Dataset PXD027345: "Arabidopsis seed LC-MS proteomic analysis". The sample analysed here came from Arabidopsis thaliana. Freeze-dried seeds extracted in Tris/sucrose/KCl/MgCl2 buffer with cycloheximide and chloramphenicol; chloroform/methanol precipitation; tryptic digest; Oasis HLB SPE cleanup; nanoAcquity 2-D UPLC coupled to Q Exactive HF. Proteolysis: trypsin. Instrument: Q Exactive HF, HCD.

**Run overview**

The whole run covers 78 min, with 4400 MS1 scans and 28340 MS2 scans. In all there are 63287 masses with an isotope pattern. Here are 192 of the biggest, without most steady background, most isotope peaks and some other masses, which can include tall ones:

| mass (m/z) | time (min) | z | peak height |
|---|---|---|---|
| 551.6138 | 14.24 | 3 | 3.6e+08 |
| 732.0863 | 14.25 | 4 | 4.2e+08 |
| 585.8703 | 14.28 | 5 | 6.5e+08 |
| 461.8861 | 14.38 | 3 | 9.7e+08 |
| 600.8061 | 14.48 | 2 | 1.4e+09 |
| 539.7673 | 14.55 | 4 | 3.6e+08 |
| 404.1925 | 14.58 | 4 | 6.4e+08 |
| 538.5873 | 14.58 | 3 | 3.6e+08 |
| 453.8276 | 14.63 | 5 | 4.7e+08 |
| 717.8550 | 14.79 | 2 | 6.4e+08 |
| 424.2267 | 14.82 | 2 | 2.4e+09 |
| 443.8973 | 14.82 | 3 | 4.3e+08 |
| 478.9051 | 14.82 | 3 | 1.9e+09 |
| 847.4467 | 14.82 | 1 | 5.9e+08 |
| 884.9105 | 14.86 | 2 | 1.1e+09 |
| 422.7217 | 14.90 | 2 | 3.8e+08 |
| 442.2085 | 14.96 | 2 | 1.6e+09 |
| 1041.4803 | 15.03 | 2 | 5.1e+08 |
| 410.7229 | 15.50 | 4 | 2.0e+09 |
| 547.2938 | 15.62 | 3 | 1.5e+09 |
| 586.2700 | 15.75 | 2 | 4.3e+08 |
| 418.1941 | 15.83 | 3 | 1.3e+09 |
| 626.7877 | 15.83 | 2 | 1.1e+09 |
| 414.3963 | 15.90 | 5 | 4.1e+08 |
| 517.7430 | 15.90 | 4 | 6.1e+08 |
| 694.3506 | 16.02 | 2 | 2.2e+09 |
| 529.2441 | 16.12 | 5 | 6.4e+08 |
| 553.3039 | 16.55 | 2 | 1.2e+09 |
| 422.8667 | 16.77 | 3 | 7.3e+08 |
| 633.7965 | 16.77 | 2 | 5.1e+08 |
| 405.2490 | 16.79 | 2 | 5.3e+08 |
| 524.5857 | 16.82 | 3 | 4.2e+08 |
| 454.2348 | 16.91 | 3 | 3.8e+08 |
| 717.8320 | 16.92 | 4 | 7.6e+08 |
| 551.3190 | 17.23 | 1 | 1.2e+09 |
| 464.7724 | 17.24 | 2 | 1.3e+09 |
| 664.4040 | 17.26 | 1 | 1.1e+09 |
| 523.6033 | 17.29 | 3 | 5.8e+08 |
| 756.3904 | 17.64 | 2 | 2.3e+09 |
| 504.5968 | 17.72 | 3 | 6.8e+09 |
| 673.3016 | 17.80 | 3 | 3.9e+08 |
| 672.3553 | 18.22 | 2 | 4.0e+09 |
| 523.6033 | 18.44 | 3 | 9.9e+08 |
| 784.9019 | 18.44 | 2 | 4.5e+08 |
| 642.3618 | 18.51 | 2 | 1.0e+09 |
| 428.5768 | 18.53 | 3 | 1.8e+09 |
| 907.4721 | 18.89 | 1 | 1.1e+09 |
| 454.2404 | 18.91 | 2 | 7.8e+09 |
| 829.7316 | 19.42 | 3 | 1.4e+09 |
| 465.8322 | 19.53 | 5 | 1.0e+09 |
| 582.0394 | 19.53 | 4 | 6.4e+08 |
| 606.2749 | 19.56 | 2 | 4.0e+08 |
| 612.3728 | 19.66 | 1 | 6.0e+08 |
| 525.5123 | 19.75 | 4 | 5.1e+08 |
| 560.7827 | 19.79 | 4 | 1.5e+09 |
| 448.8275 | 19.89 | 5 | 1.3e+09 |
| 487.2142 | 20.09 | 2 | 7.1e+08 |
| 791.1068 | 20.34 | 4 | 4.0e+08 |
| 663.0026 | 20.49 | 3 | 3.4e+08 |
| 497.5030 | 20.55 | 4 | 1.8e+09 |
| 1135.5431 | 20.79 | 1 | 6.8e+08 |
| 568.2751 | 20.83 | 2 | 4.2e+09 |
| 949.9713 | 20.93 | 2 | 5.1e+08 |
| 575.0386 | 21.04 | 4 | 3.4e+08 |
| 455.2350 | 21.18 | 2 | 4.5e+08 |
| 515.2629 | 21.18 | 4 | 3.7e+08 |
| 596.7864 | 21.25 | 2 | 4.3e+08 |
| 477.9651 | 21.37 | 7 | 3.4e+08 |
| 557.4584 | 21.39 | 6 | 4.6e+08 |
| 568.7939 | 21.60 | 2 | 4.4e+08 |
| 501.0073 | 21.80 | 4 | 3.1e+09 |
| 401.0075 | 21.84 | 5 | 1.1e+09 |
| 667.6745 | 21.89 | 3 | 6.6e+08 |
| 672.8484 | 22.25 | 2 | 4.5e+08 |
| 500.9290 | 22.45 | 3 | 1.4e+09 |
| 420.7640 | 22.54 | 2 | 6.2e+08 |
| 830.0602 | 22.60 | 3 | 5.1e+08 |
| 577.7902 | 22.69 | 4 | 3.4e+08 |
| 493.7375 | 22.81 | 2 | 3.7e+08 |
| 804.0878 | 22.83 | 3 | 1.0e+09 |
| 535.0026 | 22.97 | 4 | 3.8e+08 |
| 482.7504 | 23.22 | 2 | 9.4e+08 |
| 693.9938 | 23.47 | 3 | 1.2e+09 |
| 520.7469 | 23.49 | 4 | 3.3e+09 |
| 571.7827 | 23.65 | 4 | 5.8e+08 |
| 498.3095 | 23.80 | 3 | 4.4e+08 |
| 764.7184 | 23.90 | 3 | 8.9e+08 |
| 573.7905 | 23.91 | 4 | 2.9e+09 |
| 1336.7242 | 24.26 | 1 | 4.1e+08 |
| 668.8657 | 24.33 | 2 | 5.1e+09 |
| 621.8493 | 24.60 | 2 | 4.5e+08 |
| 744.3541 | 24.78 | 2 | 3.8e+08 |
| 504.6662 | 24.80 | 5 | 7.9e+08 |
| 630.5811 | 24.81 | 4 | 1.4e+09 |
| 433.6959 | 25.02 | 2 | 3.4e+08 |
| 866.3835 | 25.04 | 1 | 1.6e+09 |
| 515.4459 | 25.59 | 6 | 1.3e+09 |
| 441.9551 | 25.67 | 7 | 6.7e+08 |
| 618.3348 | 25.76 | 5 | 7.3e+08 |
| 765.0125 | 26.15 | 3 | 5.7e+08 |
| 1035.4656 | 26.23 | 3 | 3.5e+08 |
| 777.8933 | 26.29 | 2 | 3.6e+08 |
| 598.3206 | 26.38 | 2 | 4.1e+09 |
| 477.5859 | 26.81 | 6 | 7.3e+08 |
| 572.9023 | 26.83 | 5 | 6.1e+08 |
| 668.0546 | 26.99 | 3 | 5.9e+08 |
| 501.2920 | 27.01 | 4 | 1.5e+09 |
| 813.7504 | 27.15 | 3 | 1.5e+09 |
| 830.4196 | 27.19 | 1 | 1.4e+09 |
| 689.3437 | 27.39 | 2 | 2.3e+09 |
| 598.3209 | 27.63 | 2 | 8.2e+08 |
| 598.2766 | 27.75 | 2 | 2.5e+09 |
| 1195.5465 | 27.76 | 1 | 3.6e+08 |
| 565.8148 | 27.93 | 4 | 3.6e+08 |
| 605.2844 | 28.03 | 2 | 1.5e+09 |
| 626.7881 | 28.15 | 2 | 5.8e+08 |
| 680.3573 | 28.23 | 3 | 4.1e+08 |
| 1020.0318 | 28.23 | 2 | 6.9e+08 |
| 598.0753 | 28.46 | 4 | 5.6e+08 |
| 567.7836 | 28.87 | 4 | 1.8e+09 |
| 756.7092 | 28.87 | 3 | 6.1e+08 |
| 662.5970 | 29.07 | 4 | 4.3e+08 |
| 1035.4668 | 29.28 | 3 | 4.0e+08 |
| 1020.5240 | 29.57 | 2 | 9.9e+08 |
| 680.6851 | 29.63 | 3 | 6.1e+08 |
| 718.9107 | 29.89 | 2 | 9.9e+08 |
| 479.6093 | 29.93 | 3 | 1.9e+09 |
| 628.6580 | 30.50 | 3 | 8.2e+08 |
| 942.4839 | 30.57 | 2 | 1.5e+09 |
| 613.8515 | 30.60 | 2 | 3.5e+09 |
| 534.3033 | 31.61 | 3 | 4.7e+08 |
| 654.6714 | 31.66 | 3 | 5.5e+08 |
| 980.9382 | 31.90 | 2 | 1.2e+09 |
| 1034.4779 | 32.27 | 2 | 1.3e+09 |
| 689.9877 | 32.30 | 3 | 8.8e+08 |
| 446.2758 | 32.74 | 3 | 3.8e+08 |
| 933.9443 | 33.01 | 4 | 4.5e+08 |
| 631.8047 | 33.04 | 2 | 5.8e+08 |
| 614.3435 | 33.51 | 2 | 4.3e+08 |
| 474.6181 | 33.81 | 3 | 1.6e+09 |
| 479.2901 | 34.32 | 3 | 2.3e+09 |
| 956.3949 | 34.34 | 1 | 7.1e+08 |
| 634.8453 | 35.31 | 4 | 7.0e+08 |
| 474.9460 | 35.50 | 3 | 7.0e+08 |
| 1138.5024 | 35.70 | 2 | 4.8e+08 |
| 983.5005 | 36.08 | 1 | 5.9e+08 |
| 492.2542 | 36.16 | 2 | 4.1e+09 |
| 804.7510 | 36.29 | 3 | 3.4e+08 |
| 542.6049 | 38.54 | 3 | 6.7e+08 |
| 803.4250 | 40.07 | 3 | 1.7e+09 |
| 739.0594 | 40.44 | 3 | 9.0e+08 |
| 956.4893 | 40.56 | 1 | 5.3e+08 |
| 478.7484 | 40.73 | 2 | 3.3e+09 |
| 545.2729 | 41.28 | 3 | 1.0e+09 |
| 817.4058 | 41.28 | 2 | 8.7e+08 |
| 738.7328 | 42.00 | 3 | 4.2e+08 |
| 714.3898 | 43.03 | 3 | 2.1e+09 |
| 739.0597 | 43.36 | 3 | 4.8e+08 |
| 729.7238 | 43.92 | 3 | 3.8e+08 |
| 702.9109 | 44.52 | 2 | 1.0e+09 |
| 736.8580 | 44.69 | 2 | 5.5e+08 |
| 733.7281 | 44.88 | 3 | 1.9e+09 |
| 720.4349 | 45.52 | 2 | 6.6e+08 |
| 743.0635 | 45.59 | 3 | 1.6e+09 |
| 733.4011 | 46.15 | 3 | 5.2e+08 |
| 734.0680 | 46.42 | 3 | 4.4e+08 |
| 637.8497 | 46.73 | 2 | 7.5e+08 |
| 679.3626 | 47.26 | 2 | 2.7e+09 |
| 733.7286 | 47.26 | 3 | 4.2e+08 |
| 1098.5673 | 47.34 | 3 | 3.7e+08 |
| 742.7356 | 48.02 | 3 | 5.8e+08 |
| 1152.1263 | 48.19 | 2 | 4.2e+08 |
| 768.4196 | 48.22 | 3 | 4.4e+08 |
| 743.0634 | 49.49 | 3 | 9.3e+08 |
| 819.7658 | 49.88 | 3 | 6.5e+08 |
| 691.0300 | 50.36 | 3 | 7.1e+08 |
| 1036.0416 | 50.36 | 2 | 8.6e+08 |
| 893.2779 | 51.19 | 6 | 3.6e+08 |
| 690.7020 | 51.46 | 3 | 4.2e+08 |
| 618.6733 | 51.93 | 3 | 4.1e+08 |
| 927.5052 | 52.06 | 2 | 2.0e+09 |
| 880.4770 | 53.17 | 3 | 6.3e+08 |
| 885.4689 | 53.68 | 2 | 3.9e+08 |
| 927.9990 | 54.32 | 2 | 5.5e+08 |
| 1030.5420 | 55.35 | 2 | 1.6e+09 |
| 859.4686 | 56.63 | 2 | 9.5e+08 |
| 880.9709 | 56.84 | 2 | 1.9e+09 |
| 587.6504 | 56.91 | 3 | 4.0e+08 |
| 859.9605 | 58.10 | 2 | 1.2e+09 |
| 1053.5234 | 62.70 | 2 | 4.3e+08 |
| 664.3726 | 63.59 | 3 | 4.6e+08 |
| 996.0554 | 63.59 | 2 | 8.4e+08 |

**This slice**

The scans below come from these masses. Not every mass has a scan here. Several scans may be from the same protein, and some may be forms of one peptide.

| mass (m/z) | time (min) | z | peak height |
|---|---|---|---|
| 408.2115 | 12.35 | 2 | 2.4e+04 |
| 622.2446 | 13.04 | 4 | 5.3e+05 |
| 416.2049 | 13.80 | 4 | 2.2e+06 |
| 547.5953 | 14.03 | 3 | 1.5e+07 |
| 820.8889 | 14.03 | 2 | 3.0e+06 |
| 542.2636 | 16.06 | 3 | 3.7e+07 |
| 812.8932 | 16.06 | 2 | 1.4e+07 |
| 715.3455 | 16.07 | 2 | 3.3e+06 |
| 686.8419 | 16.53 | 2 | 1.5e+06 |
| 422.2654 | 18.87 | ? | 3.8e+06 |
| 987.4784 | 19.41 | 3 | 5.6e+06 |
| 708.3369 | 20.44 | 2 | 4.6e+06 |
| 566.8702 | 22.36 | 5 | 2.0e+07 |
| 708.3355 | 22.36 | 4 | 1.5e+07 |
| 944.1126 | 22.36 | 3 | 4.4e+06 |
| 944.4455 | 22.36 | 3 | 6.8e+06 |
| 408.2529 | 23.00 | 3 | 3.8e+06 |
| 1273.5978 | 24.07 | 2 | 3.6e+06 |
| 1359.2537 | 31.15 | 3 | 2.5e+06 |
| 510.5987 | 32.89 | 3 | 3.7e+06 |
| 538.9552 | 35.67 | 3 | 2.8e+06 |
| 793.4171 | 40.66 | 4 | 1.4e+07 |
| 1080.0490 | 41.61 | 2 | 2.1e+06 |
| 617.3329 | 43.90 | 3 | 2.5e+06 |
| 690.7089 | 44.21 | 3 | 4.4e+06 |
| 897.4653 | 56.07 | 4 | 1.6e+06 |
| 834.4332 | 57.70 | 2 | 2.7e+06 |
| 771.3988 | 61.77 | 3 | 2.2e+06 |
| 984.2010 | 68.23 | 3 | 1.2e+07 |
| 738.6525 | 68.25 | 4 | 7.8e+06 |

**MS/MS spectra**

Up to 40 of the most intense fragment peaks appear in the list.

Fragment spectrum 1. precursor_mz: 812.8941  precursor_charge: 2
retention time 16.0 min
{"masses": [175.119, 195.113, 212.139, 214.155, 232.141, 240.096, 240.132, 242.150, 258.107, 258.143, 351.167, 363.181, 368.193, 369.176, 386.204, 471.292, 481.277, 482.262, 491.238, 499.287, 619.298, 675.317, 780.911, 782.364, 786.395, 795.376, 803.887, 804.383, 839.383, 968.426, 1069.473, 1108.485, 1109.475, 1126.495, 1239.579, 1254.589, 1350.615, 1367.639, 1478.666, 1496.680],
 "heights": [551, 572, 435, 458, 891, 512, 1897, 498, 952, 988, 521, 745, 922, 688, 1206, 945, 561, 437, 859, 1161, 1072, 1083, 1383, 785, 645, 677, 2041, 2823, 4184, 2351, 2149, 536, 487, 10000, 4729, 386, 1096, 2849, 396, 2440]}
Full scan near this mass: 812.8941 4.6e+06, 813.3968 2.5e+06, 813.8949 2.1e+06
Top candidate: KEQLGTEGYQQMGR
Match confidence: 0.99
Annotation:
  175.119 y1
  214.155 int QL-CO
  232.141 y2
  240.096 int EQ-H2O
  240.132 b2-H2O
  242.150 int QL
  258.107 int EQ
  258.143 b2
  363.181 y3
  368.193 b3-H2O
  369.176 b3-NH3
  386.204 b3
  471.292 a4
  481.277 b4-H2O
  482.262 b4-NH3
  491.238 y4
  499.287 b4
  619.298 y5
  675.317 y12-H2O²⁺
  782.364 y6
  786.395 b7
  803.887 parent-H2O²⁺
  804.383 parent-NH3²⁺
  839.383 y7
  968.426 y8
  1069.473 y9
  1108.485 y10-H2O
  1109.475 y10-NH3
  1126.495 y10
  1239.579 y11
  1350.615 y12-NH3
  1367.639 y12
  1478.666 y13-H2O
  1496.680 y13

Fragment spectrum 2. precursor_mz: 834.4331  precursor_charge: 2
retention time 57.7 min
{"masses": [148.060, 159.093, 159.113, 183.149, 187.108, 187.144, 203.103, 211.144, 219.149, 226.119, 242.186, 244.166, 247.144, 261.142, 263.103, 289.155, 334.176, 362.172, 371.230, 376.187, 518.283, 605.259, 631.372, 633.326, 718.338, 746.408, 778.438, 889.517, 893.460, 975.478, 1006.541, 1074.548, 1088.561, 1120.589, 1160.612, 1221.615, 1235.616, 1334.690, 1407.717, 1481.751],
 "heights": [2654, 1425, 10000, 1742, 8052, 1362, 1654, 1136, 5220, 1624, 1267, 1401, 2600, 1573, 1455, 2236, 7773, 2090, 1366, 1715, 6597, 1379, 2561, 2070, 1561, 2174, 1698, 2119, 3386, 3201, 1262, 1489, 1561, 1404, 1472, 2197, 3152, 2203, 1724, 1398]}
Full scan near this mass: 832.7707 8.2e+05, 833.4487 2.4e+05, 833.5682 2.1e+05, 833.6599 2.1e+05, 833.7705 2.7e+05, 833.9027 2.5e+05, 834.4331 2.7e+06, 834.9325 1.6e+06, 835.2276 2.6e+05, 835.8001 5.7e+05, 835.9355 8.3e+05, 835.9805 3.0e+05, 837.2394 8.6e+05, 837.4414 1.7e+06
Top candidate: SVFVDNIDFLKELE
Match confidence: 0.99
Annotation:
  148.060 y1
  159.113 a2
  187.108 b2
  219.149 int VF-CO
  242.186 int LK
  247.144 int VF
  261.142 y2
  263.103 int DF
  334.176 b3
  362.172 int FVD
  371.230 int LKE
  376.187 int IDF
  518.283 y4
  631.372 y5
  778.438 y6
  893.460 y7
  1006.541 y8
  1120.589 y9
  1235.616 y10
  1334.690 y11
  1407.717 b12
  1481.751 y12

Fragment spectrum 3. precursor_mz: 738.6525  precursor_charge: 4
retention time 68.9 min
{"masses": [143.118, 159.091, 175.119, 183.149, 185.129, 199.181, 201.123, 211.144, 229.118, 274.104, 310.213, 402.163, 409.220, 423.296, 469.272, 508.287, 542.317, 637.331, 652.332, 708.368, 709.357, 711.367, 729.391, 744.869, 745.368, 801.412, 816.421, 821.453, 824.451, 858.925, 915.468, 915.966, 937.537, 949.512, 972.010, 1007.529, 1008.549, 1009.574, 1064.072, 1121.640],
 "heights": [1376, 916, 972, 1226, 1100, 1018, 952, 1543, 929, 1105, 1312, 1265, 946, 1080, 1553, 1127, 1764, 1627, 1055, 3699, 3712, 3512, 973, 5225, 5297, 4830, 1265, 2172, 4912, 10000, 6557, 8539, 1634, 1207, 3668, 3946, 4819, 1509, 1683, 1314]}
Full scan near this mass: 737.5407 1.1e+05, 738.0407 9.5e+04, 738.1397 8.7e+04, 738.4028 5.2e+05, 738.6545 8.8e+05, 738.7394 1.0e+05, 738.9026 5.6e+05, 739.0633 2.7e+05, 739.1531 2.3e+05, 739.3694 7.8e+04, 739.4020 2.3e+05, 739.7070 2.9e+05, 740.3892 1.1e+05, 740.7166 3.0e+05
Top candidate: not identified

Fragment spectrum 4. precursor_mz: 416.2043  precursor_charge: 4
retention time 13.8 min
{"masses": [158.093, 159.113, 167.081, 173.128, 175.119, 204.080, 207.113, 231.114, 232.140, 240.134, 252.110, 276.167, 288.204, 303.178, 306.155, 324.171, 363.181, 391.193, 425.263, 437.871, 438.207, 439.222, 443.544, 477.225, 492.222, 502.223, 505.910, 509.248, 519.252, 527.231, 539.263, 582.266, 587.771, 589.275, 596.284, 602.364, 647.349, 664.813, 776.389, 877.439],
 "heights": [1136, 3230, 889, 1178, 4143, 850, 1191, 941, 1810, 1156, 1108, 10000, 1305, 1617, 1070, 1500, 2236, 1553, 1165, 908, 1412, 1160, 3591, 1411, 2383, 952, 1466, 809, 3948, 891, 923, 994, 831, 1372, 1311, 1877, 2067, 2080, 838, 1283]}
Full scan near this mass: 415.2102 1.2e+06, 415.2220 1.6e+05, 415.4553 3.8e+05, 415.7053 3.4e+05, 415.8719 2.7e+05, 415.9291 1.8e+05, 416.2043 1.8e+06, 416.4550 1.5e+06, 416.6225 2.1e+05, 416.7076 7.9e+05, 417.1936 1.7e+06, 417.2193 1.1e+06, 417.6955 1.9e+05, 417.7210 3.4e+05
Top candidate: FSVHNAETEKQDTR
Match confidence: 0.99
Annotation:
  158.093 y1-NH3
  175.119 y1
  207.113 a2
  252.110 int HN
  276.167 y2
  391.193 y3
  438.207 int SVHN
  439.222 y7²⁺
  443.544 y11³⁺
  502.223 y4-NH3
  519.252 y4
  539.263 y9²⁺
  587.771 y10-NH3²⁺
  596.284 y10²⁺
  647.349 y5
  664.813 y11²⁺
  776.389 y6
  877.439 y7

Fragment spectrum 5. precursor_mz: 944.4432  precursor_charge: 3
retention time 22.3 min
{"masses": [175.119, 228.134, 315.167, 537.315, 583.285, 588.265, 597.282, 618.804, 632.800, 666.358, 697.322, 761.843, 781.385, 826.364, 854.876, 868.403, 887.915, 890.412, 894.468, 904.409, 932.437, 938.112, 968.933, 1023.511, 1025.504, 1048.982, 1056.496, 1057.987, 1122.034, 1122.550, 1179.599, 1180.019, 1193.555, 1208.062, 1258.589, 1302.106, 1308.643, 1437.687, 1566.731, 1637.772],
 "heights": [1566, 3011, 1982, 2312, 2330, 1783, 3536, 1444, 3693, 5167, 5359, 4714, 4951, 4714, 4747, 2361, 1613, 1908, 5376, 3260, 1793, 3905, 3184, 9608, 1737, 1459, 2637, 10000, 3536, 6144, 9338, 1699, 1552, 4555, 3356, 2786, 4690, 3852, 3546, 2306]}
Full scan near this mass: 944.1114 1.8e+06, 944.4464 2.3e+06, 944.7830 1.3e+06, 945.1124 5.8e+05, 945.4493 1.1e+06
Top candidate: GGLSTGDKPGGEHAEEEGVEIDESKFR selected as M+1
Match confidence: 0.99
Annotation:
  175.119 y1
  228.134 b3
  315.167 b4
  537.315 y4
  588.265 b7
  597.282 b13²⁺
  632.800 b14²⁺
  666.358 y5
  697.322 b15²⁺
  761.843 b16²⁺
  781.385 y6
  826.364 b17²⁺
  854.876 b18²⁺
  868.403 y24³⁺
  887.915 y15²⁺
  894.468 y7
  904.409 b19²⁺
  938.112 parent-H2O³⁺
  968.933 b20²⁺
  1023.511 y8
  1048.982 y19-H2O²⁺
  1056.496 b12
  1057.987 y19²⁺
  1122.034 y20²⁺
  1179.599 y10
  1193.555 b13
  1208.062 y22²⁺
  1258.589 y23²⁺
  1302.106 y24²⁺
  1308.643 y11
  1437.687 y12
  1566.731 y13
  1637.772 y14

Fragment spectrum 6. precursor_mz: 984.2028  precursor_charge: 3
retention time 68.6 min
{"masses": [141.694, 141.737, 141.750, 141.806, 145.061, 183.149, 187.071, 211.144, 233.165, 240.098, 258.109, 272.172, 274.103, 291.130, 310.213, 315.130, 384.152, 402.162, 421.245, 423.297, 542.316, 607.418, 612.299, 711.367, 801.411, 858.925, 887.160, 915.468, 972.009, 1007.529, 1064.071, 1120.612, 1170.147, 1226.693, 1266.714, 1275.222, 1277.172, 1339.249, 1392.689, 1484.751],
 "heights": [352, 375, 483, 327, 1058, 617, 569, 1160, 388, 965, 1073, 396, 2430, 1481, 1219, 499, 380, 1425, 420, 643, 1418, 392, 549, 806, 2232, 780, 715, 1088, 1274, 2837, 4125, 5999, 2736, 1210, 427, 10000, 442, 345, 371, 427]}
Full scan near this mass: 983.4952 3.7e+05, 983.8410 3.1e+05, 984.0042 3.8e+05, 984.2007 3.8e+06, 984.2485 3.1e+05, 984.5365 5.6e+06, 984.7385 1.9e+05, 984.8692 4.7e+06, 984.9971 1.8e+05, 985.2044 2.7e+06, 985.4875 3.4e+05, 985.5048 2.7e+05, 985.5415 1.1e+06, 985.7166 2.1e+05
Top candidate: unidentified

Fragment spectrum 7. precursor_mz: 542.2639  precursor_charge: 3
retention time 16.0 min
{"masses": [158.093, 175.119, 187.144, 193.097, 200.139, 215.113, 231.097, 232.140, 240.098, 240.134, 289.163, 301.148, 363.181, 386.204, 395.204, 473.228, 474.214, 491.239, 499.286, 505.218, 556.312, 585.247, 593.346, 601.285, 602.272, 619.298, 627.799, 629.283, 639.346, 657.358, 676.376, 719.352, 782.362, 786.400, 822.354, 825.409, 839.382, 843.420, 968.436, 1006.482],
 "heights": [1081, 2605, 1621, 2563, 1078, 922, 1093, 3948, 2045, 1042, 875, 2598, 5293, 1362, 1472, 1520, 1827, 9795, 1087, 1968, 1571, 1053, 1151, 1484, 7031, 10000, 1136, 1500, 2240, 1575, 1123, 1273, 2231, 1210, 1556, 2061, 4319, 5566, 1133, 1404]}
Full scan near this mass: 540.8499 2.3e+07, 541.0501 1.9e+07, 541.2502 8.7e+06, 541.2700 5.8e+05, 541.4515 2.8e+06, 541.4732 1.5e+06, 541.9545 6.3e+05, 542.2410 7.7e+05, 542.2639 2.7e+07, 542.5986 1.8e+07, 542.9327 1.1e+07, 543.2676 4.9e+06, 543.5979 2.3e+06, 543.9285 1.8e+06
The same neutral mass as scan 1, in a different charge state and at about the same time. The peaks in common include scan 1's b7, y1, y2, y3, y4, y5, y6 and y7.
Top candidate: KEQLGTEGYQQMGR
Match confidence: 0.99
Annotation:
  158.093 y1-NH3
  175.119 y1
  215.113 y2-NH3
  231.097 int TE
  232.140 y2
  240.134 b2-H2O
  363.181 y3
  386.204 b3
  473.228 y4-H2O
  474.214 y4-NH3
  491.239 y4
  499.286 b4
  556.312 b5
  602.272 y5-NH3
  619.298 y5
  639.346 b6-H2O
  657.358 b6
  782.362 y6
  786.400 b7
  822.354 y7-NH3
  825.409 b8-H2O
  839.382 y7
  843.420 b8
  1006.482 b9

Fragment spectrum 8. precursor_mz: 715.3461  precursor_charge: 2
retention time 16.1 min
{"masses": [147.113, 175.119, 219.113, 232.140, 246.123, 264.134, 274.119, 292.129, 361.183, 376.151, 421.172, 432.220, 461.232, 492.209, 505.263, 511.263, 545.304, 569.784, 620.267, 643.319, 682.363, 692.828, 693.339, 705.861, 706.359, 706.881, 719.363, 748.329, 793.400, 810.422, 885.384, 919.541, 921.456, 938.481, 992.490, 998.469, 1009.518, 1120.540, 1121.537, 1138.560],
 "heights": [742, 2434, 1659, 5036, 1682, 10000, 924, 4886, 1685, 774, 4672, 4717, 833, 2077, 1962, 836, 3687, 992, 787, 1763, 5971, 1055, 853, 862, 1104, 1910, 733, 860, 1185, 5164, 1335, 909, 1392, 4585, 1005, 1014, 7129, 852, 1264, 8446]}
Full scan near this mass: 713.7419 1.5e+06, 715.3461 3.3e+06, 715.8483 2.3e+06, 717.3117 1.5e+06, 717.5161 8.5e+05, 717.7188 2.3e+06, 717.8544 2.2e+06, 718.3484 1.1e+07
Top candidate: [+57.0215]-SFEAQQHLAEGR
Match confidence: 0.85
Annotation:
  175.119 y1
  232.140 y2
  264.134 a2
  274.119 b2-H2O
  292.129 b2
  361.183 y3
  421.172 b3
  432.220 y4
  461.232 y8-NH3²⁺
  492.209 b4
  505.263 y9²⁺
  545.304 y5
  569.784 y10²⁺
  620.267 b5
  643.319 y11²⁺
  682.363 y6
  748.329 b6
  793.400 y7-NH3
  810.422 y7
  885.384 b7
  921.456 y8-NH3
  938.481 y8
  992.490 y9-NH3
  998.469 b8
  1009.518 y9
  1120.540 y10-H2O
  1121.537 y10-NH3
  1138.560 y10

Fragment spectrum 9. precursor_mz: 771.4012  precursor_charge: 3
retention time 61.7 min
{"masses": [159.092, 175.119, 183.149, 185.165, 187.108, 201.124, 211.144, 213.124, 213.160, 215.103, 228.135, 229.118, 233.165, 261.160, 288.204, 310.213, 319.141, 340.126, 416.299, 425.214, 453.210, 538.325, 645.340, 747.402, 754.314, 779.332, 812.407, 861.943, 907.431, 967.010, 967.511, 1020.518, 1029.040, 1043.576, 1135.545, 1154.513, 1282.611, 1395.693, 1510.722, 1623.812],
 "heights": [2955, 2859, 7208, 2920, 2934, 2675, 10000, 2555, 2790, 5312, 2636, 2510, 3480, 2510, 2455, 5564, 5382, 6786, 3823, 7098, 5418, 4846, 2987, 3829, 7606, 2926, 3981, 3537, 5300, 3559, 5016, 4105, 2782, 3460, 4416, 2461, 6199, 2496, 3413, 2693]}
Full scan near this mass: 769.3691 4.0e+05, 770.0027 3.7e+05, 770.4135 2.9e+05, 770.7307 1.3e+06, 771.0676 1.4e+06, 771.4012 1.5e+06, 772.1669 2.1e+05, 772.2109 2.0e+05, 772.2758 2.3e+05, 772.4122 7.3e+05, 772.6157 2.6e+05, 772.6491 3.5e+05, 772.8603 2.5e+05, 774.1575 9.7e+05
Top candidate: VDYPLVLDIFDLC[+57.0215]SEDLRK selected as M+2
Match confidence: 0.99
Annotation:
  187.108 a2
  215.103 b2
  310.213 int PLV
  416.299 y3
  538.325 int PLVLD
  747.402 y6
  812.407 y13²⁺
  861.943 y14²⁺
  907.431 y7
  967.010 y16²⁺
  967.511 y16²⁺ iso1
  1020.518 y8
  1135.545 y9
  1282.611 y10
  1395.693 y11
  1510.722 y12
  1623.812 y13

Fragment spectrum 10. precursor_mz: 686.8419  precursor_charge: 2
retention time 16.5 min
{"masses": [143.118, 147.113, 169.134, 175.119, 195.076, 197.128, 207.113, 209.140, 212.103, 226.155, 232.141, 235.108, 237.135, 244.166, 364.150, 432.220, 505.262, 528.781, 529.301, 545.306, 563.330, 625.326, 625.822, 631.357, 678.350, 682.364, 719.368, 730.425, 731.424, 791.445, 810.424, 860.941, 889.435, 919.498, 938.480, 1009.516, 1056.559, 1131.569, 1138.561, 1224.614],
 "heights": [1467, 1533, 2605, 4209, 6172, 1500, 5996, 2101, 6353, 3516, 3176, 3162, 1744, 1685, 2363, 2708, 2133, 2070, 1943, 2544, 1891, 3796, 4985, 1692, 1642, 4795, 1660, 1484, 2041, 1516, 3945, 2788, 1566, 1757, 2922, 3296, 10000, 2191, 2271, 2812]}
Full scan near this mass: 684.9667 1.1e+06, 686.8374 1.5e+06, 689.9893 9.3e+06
Against scan 8, this peptide measures about 57.01 Da lighter. The peaks in common include scan 8's y4, y5, y6, y7, y8, y9, y9²⁺ and y10.
Top candidate: SFEAQQHLAEGR
Match confidence: 0.90
Annotation:
  175.119 y1
  207.113 a2
  232.141 y2
  235.108 b2
  364.150 b3
  432.220 y4
  505.262 y9²⁺
  545.306 y5
  682.364 y6
  810.424 y7
  938.480 y8
  1009.516 y9
  1138.561 y10

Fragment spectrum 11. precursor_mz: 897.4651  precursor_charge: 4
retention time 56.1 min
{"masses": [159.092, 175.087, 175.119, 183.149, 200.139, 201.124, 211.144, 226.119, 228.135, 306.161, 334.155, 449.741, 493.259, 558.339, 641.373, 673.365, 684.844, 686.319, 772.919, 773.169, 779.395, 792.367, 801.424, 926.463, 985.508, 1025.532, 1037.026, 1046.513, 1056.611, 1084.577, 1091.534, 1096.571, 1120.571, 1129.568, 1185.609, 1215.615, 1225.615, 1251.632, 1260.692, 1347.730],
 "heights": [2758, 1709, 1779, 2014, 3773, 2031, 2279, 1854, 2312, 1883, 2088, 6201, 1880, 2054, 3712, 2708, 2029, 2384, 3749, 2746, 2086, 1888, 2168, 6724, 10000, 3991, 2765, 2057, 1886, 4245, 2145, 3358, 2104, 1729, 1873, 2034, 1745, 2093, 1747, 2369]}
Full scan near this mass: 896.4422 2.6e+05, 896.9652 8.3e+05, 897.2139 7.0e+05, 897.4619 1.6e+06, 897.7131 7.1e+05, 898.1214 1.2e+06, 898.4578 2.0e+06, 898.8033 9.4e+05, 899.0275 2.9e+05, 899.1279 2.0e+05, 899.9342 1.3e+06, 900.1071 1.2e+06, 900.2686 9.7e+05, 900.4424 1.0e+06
Top candidate: FWC[+57.0215]TWQIDRGDKLPLGVPSLMVSPQDVNLGR selected as M+2
Match confidence: 0.90
Annotation:
  159.092 imm W
  175.119 y1
  183.149 int LP-CO
  200.139 int NL-CO
  201.124 int SL
  211.144 int LP
  226.119 int PQ
  228.135 int NL
  306.161 a2
  334.155 b2
  449.741 y8²⁺
  493.259 y9²⁺
  558.339 y5
  673.365 y6
  801.424 y7
  985.508 y9
  1037.026 b17²⁺
  1084.577 y10
  1185.609 b20²⁺
  1215.615 y11

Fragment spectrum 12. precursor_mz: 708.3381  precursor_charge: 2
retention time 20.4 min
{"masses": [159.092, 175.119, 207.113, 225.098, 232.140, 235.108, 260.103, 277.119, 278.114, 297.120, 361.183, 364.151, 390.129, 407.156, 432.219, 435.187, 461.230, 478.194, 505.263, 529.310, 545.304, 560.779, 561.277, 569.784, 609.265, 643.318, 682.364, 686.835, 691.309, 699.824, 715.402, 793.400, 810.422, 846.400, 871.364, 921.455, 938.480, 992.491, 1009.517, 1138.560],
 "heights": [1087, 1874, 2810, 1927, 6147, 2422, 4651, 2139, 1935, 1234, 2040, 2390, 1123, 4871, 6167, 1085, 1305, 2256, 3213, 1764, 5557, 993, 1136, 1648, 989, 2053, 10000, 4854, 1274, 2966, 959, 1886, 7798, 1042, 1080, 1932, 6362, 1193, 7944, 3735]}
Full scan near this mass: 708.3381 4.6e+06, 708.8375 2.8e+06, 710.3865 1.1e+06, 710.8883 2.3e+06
Against scan 8, the neutral mass is about 14.02 Da lighter. Recurring here: that scan's y6, y7, y8, y9, y9²⁺, y10, y10²⁺ and y11²⁺. Shifted by that mass: scan 8's b2 to 278.114, b3 to 407.156, b4 to 478.194, b7 to 871.364.
Top candidate: [+43.0058]-SFEAQQHLAEGR
Match confidence: 0.90
Annotation:
  175.119 y1
  232.140 y2
  260.103 b2-H2O
  277.119 int FE
  278.114 b2
  361.183 y3
  407.156 b3
  432.219 y4
  461.230 y8-NH3²⁺
  478.194 b4
  505.263 y9²⁺
  545.304 y5
  560.779 y10-H2O²⁺
  561.277 y10-H2O²⁺ iso1
  569.784 y10²⁺
  643.318 y11²⁺
  682.364 y6
  699.824 parent-NH3²⁺
  793.400 y7-NH3
  810.422 y7
  871.364 b7
  921.455 y8-NH3
  938.480 y8
  992.491 y9-NH3
  1009.517 y9
  1138.560 y10

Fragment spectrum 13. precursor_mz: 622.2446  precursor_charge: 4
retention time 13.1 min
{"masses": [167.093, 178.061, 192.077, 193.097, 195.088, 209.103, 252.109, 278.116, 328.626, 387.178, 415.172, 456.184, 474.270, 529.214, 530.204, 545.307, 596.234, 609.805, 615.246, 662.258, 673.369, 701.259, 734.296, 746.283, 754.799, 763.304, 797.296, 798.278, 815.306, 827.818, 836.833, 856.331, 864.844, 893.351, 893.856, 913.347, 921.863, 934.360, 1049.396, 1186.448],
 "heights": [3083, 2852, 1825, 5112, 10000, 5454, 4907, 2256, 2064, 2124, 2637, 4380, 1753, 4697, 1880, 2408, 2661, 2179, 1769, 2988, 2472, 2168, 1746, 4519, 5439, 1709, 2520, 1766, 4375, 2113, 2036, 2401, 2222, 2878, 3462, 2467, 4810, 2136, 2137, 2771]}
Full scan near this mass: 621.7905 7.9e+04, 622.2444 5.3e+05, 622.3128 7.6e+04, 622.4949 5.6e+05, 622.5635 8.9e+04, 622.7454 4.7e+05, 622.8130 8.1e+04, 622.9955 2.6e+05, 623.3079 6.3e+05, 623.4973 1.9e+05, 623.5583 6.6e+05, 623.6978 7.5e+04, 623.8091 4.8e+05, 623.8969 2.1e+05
Top candidate: GHGYNN[+0.9840]GGGYANHHDSNNYHGEN
Match confidence: 0.80
Also possible: GHGYN[+0.9840]NGGGYANHHDSNNYHGEN (prob. 0.20)
Annotation (first sequence):
  167.093 a2
  195.088 b2
  252.109 b3
  387.178 a4
  415.172 b4
  456.184 y4
  529.214 b5
  662.258 y11²⁺
  701.259 b7
  746.283 y13-NH3²⁺
  754.799 y13²⁺
  797.296 b9-H2O
  798.278 b9-NH3
  815.306 b9
  827.818 y14-NH3²⁺
  856.331 y15-NH3²⁺
  864.844 y15²⁺
  893.351 y16²⁺
  893.856 y16²⁺ iso1
  913.347 y17-NH3²⁺
  921.863 y17²⁺
  934.360 y8
  1049.396 b11
  1186.448 y10

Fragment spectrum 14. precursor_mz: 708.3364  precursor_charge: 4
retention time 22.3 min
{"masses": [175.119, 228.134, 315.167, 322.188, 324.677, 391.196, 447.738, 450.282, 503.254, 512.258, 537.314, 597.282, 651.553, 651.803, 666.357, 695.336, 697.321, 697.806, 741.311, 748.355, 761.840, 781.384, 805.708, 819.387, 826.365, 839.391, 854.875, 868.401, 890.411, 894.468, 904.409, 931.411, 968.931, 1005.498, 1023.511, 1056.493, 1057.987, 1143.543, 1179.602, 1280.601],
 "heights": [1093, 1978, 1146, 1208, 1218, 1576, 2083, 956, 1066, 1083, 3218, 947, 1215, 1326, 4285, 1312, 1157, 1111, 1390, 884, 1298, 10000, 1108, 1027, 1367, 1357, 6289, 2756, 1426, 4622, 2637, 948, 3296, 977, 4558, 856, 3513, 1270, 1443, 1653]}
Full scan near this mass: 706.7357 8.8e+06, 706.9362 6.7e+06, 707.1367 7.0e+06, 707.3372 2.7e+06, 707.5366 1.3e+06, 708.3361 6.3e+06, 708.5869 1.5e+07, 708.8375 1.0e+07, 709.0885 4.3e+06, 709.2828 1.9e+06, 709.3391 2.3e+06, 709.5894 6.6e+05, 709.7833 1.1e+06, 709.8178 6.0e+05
Top candidate: GGLSTGDKPGGEHAEEEGVEIDESKFR
Match confidence: 0.99
Annotation:
  175.119 y1
  228.134 b3
  315.167 b4
  322.188 y2
  324.677 y5-H2O²⁺
  391.196 y6²⁺
  447.738 y7²⁺
  450.282 y3
  503.254 y8-H2O²⁺
  512.258 y8²⁺
  537.314 y4
  597.282 b13²⁺
  651.553 y24⁴⁺
  651.803 y24⁴⁺ iso1
  666.357 y5
  697.321 b15²⁺
  748.355 y20³⁺
  761.840 b16²⁺
  781.384 y6
  805.708 y22³⁺
  819.387 y14²⁺
  826.365 b17²⁺
  839.391 y23³⁺
  854.875 b18²⁺
  868.401 y24³⁺
  894.468 y7
  904.409 b19²⁺
  968.931 b20²⁺
  1005.498 y8-H2O
  1023.511 y8
  1056.493 b12
  1057.987 y19²⁺
  1179.602 y10

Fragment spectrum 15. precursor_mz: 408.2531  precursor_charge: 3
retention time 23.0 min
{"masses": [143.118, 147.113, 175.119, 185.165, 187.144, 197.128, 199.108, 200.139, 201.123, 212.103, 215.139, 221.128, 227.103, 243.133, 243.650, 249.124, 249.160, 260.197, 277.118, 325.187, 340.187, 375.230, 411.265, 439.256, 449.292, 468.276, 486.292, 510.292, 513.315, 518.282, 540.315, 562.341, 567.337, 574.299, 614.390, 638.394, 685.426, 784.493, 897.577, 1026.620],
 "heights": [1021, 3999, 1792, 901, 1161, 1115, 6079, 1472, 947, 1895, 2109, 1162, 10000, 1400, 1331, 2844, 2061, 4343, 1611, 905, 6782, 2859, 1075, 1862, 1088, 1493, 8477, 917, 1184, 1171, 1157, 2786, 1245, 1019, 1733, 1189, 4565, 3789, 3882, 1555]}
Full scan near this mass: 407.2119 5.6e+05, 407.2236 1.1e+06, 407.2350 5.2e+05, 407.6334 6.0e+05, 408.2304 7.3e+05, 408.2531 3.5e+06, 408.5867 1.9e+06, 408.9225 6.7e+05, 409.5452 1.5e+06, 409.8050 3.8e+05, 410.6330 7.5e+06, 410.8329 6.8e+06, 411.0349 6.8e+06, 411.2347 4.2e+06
Top candidate: VPELVAKPELK
Match confidence: 0.99
Annotation:
  147.113 y1
  197.128 b2
  199.108 int PE-CO
  200.139 int AK
  215.139 int EL-CO
  227.103 int PE
  243.133 int EL
  243.650 y4²⁺
  260.197 y2
  340.187 int PEL
  375.230 y10³⁺
  439.256 b4
  449.292 y8²⁺
  486.292 y4
  510.292 int PELVA
  562.341 y10²⁺
  614.390 y5
  685.426 y6
  784.493 y7
  897.577 y8
  1026.620 y9

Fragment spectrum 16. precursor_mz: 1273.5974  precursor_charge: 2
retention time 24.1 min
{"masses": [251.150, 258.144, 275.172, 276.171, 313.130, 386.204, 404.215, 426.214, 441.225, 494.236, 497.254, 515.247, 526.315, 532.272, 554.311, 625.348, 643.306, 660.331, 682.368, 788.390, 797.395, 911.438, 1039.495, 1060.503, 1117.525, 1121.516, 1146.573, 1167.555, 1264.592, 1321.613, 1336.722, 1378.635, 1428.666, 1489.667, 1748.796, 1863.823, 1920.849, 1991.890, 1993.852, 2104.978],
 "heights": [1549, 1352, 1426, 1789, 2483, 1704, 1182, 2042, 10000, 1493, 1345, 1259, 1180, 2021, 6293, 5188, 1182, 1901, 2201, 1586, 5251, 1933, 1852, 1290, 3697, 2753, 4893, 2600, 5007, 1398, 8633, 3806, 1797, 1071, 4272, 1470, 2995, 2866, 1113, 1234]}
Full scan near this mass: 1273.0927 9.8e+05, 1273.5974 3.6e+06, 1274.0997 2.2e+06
Top candidate: no confident match

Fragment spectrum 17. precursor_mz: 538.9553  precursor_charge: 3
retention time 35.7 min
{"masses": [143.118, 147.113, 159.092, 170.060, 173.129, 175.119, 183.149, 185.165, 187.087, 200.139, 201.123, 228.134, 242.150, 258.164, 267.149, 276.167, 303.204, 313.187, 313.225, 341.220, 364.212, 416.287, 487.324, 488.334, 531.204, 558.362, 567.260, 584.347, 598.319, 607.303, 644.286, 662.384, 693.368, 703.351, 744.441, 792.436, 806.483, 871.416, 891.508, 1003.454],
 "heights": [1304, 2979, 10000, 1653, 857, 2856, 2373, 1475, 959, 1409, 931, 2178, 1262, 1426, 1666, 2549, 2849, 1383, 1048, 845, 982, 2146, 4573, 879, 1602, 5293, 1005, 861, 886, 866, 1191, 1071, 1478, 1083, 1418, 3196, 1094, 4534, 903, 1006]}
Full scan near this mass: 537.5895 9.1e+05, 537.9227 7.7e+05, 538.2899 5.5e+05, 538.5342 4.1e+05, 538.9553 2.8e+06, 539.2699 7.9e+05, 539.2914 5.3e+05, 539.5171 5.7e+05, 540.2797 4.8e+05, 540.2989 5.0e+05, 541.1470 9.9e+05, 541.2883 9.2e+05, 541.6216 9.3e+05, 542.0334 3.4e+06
Top candidate: GGLLKDDGDWAAIGVK
Match confidence: 0.99
Annotation:
  147.113 y1
  159.092 imm W
  200.139 a3
  228.134 b3
  242.150 int AIG
  303.204 y3
  313.187 int AAIG
  313.225 a4
  341.220 b4
  364.212 y7-NH3²⁺
  416.287 y4
  487.324 y5
  558.362 y6
  584.347 b6
  744.441 y7
  871.416 b9

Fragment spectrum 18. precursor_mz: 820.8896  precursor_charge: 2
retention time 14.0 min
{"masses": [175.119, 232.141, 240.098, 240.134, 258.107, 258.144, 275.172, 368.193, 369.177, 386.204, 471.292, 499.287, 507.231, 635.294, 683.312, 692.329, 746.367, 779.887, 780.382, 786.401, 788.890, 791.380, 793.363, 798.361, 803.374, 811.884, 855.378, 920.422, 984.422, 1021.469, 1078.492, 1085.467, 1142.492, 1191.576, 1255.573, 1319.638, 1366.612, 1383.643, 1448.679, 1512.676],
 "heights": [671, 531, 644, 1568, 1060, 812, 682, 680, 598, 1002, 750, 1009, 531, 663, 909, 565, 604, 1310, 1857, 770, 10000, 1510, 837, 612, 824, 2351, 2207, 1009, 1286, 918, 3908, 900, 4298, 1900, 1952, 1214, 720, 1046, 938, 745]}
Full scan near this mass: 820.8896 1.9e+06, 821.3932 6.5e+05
Against scan 1, the neutral mass is about 15.99 Da heavier. Recurring here: scan 1's b2, b3, b4, b7, y1 and y2. Shifted by that mass: scan 1's y4 to 507.231, y5 to 635.294, y6 to 798.361, y7 to 855.378, y8 to 984.422.
Top candidate: KEQLGTEGYQQM[+15.9949]GR
Match confidence: 0.99
Annotation:
  175.119 y1
  232.141 y2
  240.098 int EQ-H2O
  240.134 b2-H2O
  258.107 int EQ
  258.144 b2
  368.193 b3-H2O
  369.177 b3-NH3
  386.204 b3
  471.292 a4
  499.287 b4
  507.231 y4
  635.294 y5
  683.312 y12-H2O²⁺
  786.401 b7
  788.890 parent-CH4SO²⁺
  791.380 y7-CH4SO
  798.361 y6
  811.884 parent-H2O²⁺
  855.378 y7
  920.422 y8-CH4SO
  984.422 y8
  1021.469 y9-CH4SO
  1078.492 y10-CH4SO
  1085.467 y9
  1142.492 y10
  1191.576 y11-CH4SO
  1255.573 y11
  1319.638 y12-CH4SO
  1366.612 y12-NH3
  1383.643 y12
  1448.679 y13-CH4SO
  1512.676 y13

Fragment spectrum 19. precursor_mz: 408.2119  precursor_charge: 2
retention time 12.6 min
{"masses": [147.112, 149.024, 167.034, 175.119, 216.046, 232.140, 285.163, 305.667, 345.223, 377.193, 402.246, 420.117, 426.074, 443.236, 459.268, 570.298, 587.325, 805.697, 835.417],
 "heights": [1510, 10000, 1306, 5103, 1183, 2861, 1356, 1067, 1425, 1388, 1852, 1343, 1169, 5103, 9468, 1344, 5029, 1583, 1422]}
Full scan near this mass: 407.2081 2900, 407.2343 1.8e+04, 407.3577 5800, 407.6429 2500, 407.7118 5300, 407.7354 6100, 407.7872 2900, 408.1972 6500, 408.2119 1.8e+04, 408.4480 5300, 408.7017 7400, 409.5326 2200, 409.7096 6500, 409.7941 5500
Top candidate: NNQGGIGR
Match confidence: 0.99
Annotation:
  175.119 y1
  232.140 y2
  345.223 y3
  402.246 y4
  459.268 y5
  570.298 y6-NH3
  587.325 y6

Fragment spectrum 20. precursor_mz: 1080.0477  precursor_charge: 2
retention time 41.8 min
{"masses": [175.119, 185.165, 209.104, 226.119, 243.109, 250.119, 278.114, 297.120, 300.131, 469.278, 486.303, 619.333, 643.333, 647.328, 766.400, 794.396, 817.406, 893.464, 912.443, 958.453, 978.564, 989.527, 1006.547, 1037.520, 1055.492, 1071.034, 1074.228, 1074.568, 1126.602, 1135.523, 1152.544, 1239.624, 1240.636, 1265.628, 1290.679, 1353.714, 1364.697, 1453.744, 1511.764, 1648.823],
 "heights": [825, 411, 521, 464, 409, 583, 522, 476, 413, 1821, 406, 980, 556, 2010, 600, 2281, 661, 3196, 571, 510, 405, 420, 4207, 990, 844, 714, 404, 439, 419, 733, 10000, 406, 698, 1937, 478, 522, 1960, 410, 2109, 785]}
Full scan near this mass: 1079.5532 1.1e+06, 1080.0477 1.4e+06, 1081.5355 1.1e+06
Top candidate: unidentified

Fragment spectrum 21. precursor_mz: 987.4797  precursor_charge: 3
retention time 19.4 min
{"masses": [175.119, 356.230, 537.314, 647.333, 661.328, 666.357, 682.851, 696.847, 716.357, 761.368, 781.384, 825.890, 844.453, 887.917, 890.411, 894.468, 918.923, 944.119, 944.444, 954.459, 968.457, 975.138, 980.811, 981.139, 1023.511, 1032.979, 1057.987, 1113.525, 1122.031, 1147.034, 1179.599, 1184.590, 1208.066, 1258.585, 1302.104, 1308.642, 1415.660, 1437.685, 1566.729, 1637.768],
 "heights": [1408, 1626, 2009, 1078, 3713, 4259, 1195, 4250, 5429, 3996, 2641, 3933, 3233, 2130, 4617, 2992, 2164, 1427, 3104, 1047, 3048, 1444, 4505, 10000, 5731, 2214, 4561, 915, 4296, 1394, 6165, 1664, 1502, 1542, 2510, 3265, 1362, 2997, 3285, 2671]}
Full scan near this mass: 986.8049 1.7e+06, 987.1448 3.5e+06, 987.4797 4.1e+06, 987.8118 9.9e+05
Top candidate: KGGLSTGDKPGGEHAEEEGVEIDESKFR selected as M+2
Match confidence: 0.99
Annotation:
  175.119 y1
  356.230 b4
  537.314 y4
  661.328 b14²⁺
  666.357 y5
  696.847 b15²⁺
  716.357 b8
  761.368 b16²⁺
  781.384 y6
  825.890 b17²⁺
  844.453 b9
  887.917 y15²⁺
  890.411 b18²⁺
  894.468 y7
  918.923 b19²⁺
  968.457 b20²⁺
  980.811 parent-H2O³⁺
  981.139 parent-NH3³⁺
  1023.511 y8
  1032.979 b21²⁺
  1057.987 y19²⁺
  1113.525 y20-NH3²⁺
  1122.031 y20²⁺
  1147.034 b23²⁺
  1179.599 y10
  1184.590 b13
  1208.066 y22²⁺
  1258.585 y23²⁺
  1302.104 y24²⁺
  1308.642 y11
  1415.660 y27²⁺
  1437.685 y12
  1566.729 y13
  1637.768 y14

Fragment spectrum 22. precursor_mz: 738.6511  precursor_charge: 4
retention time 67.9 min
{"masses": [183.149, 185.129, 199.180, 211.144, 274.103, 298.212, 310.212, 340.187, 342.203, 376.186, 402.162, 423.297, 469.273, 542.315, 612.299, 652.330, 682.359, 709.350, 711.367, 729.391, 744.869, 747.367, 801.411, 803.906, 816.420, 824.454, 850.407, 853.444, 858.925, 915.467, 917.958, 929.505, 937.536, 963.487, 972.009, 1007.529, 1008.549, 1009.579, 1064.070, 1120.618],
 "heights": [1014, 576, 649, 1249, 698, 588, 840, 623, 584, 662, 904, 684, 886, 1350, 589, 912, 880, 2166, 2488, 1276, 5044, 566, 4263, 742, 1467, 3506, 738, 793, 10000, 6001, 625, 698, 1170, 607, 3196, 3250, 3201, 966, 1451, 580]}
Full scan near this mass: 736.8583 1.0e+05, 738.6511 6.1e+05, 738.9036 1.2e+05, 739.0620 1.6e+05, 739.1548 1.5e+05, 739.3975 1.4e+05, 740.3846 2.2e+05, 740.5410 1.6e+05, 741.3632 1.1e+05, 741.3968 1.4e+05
Top candidate: not identified

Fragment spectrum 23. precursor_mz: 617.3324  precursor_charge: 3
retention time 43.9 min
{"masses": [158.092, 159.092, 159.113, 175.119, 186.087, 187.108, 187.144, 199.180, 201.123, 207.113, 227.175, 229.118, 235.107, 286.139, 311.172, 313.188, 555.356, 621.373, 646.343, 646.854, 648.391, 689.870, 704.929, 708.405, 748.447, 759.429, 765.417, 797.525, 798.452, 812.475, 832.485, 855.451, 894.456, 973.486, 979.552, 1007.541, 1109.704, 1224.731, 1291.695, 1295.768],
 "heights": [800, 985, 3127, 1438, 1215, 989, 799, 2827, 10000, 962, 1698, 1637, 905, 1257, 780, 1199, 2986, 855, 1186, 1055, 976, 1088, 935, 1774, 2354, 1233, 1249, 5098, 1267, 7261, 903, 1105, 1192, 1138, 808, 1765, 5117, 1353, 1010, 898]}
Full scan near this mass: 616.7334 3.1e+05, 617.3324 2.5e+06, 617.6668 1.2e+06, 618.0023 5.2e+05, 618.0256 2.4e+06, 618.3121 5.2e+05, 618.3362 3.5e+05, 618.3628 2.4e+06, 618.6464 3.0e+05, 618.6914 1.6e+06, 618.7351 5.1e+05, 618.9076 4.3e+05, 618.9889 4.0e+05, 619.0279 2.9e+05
Top candidate: SVNAVSPSQFWMVLRK selected as M+1
Match confidence: 0.80
Also possible: SVN[+0.9840]AVSPSQFWMVLRK (prob. 0.05)
Annotation (first sequence):
  159.092 imm W
  159.113 a2
  187.108 b2
  689.870 y11²⁺
  832.485 y6
  979.552 y7
  1291.695 y10

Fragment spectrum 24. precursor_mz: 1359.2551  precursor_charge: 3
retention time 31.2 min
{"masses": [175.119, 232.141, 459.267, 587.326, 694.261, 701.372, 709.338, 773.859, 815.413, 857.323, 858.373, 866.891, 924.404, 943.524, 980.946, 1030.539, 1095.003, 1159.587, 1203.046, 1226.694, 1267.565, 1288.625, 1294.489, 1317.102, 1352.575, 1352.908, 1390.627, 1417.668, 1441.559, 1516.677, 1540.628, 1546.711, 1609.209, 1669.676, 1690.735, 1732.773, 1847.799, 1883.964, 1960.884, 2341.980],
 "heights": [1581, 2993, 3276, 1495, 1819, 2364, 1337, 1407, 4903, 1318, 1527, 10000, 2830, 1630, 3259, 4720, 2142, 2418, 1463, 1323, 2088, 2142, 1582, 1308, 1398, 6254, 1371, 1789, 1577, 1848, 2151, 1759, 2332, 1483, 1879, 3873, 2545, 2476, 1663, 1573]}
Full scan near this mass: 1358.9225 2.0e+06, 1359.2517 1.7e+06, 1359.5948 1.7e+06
Top candidate: YGNC[+57.0215]AQYGENHFVETDEVLDGEEEEESKNNQGGIGR selected as M+2
Match confidence: 0.99
Annotation:
  175.119 y1
  232.141 y2
  459.267 y5
  587.326 y6
  694.261 b6
  701.372 y7
  709.338 y13²⁺
  773.859 y14²⁺
  815.413 y8
  857.323 b7
  858.373 y16-NH3²⁺
  866.891 y16²⁺
  924.404 y17²⁺
  980.946 y18²⁺
  1030.539 y10
  1095.003 y20²⁺
  1159.587 y11
  1203.046 y22²⁺
  1267.565 y23²⁺
  1288.625 y12
  1294.489 b11
  1317.102 y24²⁺
  1352.575 parent-H2O³⁺
  1352.908 parent-NH3³⁺
  1390.627 y25²⁺
  1417.668 y13
  1441.559 b12
  1540.628 b13
  1546.711 y14
  1609.209 y29²⁺
  1669.676 b14
  1690.735 y30²⁺
  1732.773 y16
  1847.799 y17
  1960.884 y18
  2341.980 b20

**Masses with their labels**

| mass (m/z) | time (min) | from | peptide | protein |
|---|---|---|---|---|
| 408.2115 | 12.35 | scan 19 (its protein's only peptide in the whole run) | NNQGGIGR | Uncharacterized protein (A0A5S9WXD5) (rests on one peptide) |
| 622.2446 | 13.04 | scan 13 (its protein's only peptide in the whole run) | GHGYNN[+0.9840]GGGYANHHDSNNYHGEN (site uncertain) | RBP47B (rests on one peptide) |
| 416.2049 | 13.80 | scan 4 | FSVHNAETEKQDTR | EBM |
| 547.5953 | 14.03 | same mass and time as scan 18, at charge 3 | KEQLGTEGYQQM[+15.9949]GR | EM6 |
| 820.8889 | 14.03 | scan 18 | KEQLGTEGYQQM[+15.9949]GR | EM6 |
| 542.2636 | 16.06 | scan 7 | KEQLGTEGYQQMGR | EM6 |
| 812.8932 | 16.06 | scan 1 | KEQLGTEGYQQMGR | EM6 |
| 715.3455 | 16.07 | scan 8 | [+57.0215]-SFEAQQHLAEGR | EM6 |
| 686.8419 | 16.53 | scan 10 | SFEAQQHLAEGR | EM6 |
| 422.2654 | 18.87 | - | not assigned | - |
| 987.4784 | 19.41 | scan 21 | KGGLSTGDKPGGEHAEEEGVEIDESKFR selected as M+2 | EM6 |
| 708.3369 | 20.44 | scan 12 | [+43.0058]-SFEAQQHLAEGR | EM6 |
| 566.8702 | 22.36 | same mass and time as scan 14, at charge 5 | GGLSTGDKPGGEHAEEEGVEIDESKFR | EM6 |
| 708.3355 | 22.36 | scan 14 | GGLSTGDKPGGEHAEEEGVEIDESKFR | EM6 |
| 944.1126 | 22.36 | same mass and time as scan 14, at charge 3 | GGLSTGDKPGGEHAEEEGVEIDESKFR | EM6 |
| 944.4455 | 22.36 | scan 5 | GGLSTGDKPGGEHAEEEGVEIDESKFR selected as M+1 | EM6 |
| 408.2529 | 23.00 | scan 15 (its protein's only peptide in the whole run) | VPELVAKPELK | OBAP2B (rests on one peptide) |
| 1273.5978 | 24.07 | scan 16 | not assigned | - |
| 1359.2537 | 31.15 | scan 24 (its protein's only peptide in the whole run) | YGNC[+57.0215]AQYGENHFVETDEVLDGEEEEESKNNQGGIGR selected as M+2 | Uncharacterized protein (A0A5S9WXD5) (rests on one peptide) |
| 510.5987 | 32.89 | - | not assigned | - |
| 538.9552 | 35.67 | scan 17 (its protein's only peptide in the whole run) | GGLLKDDGDWAAIGVK | UBP6 (rests on one peptide) |
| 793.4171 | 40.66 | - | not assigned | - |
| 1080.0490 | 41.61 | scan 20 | not assigned | - |
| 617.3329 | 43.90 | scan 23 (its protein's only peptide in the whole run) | SVNAVSPSQFWMVLRK selected as M+1 (uncertain) | UBP6 (rests on one peptide) |
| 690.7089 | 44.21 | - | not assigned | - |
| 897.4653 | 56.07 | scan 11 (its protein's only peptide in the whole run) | FWC[+57.0215]TWQIDRGDKLPLGVPSLMVSPQDVNLGR selected as M+2 | OBAP2B (rests on one peptide) |
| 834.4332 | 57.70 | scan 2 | SVFVDNIDFLKELE | At1g67280 |
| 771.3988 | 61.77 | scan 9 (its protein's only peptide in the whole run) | VDYPLVLDIFDLC[+57.0215]SEDLRK selected as M+2 | UBP6 (rests on one peptide) |
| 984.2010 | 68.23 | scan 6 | not assigned | - |
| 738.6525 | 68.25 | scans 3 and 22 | not assigned | - |

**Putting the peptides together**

- Scans 1, 5, 7, 8, 10, 12, 14, 18 and 21: 4 peptides of Em-like protein GEA6 (EM6, Q02973). These scans cover residues 29-40 and 48-89 of its 92 residues.
- Scans 9, 17 and 23: 3 peptides of Ubiquitin carboxyl-terminal hydrolase 6 (UBP6, Q949Y0). These scans cover residues 48-63, 165-180 and 327-345 of its 482 residues.
- Scans 11 and 15: 2 peptides of Oil body-associated protein 2B (OBAP2B, Q1PE68). These scans cover residues 135-145 and 154-184 of its 247 residues.
- Scans 19 and 24: 2 peptides of Uncharacterized protein (C24_LOCUS7448, A0A5S9WXD5). These scans cover residues 47-82 of its 309 residues.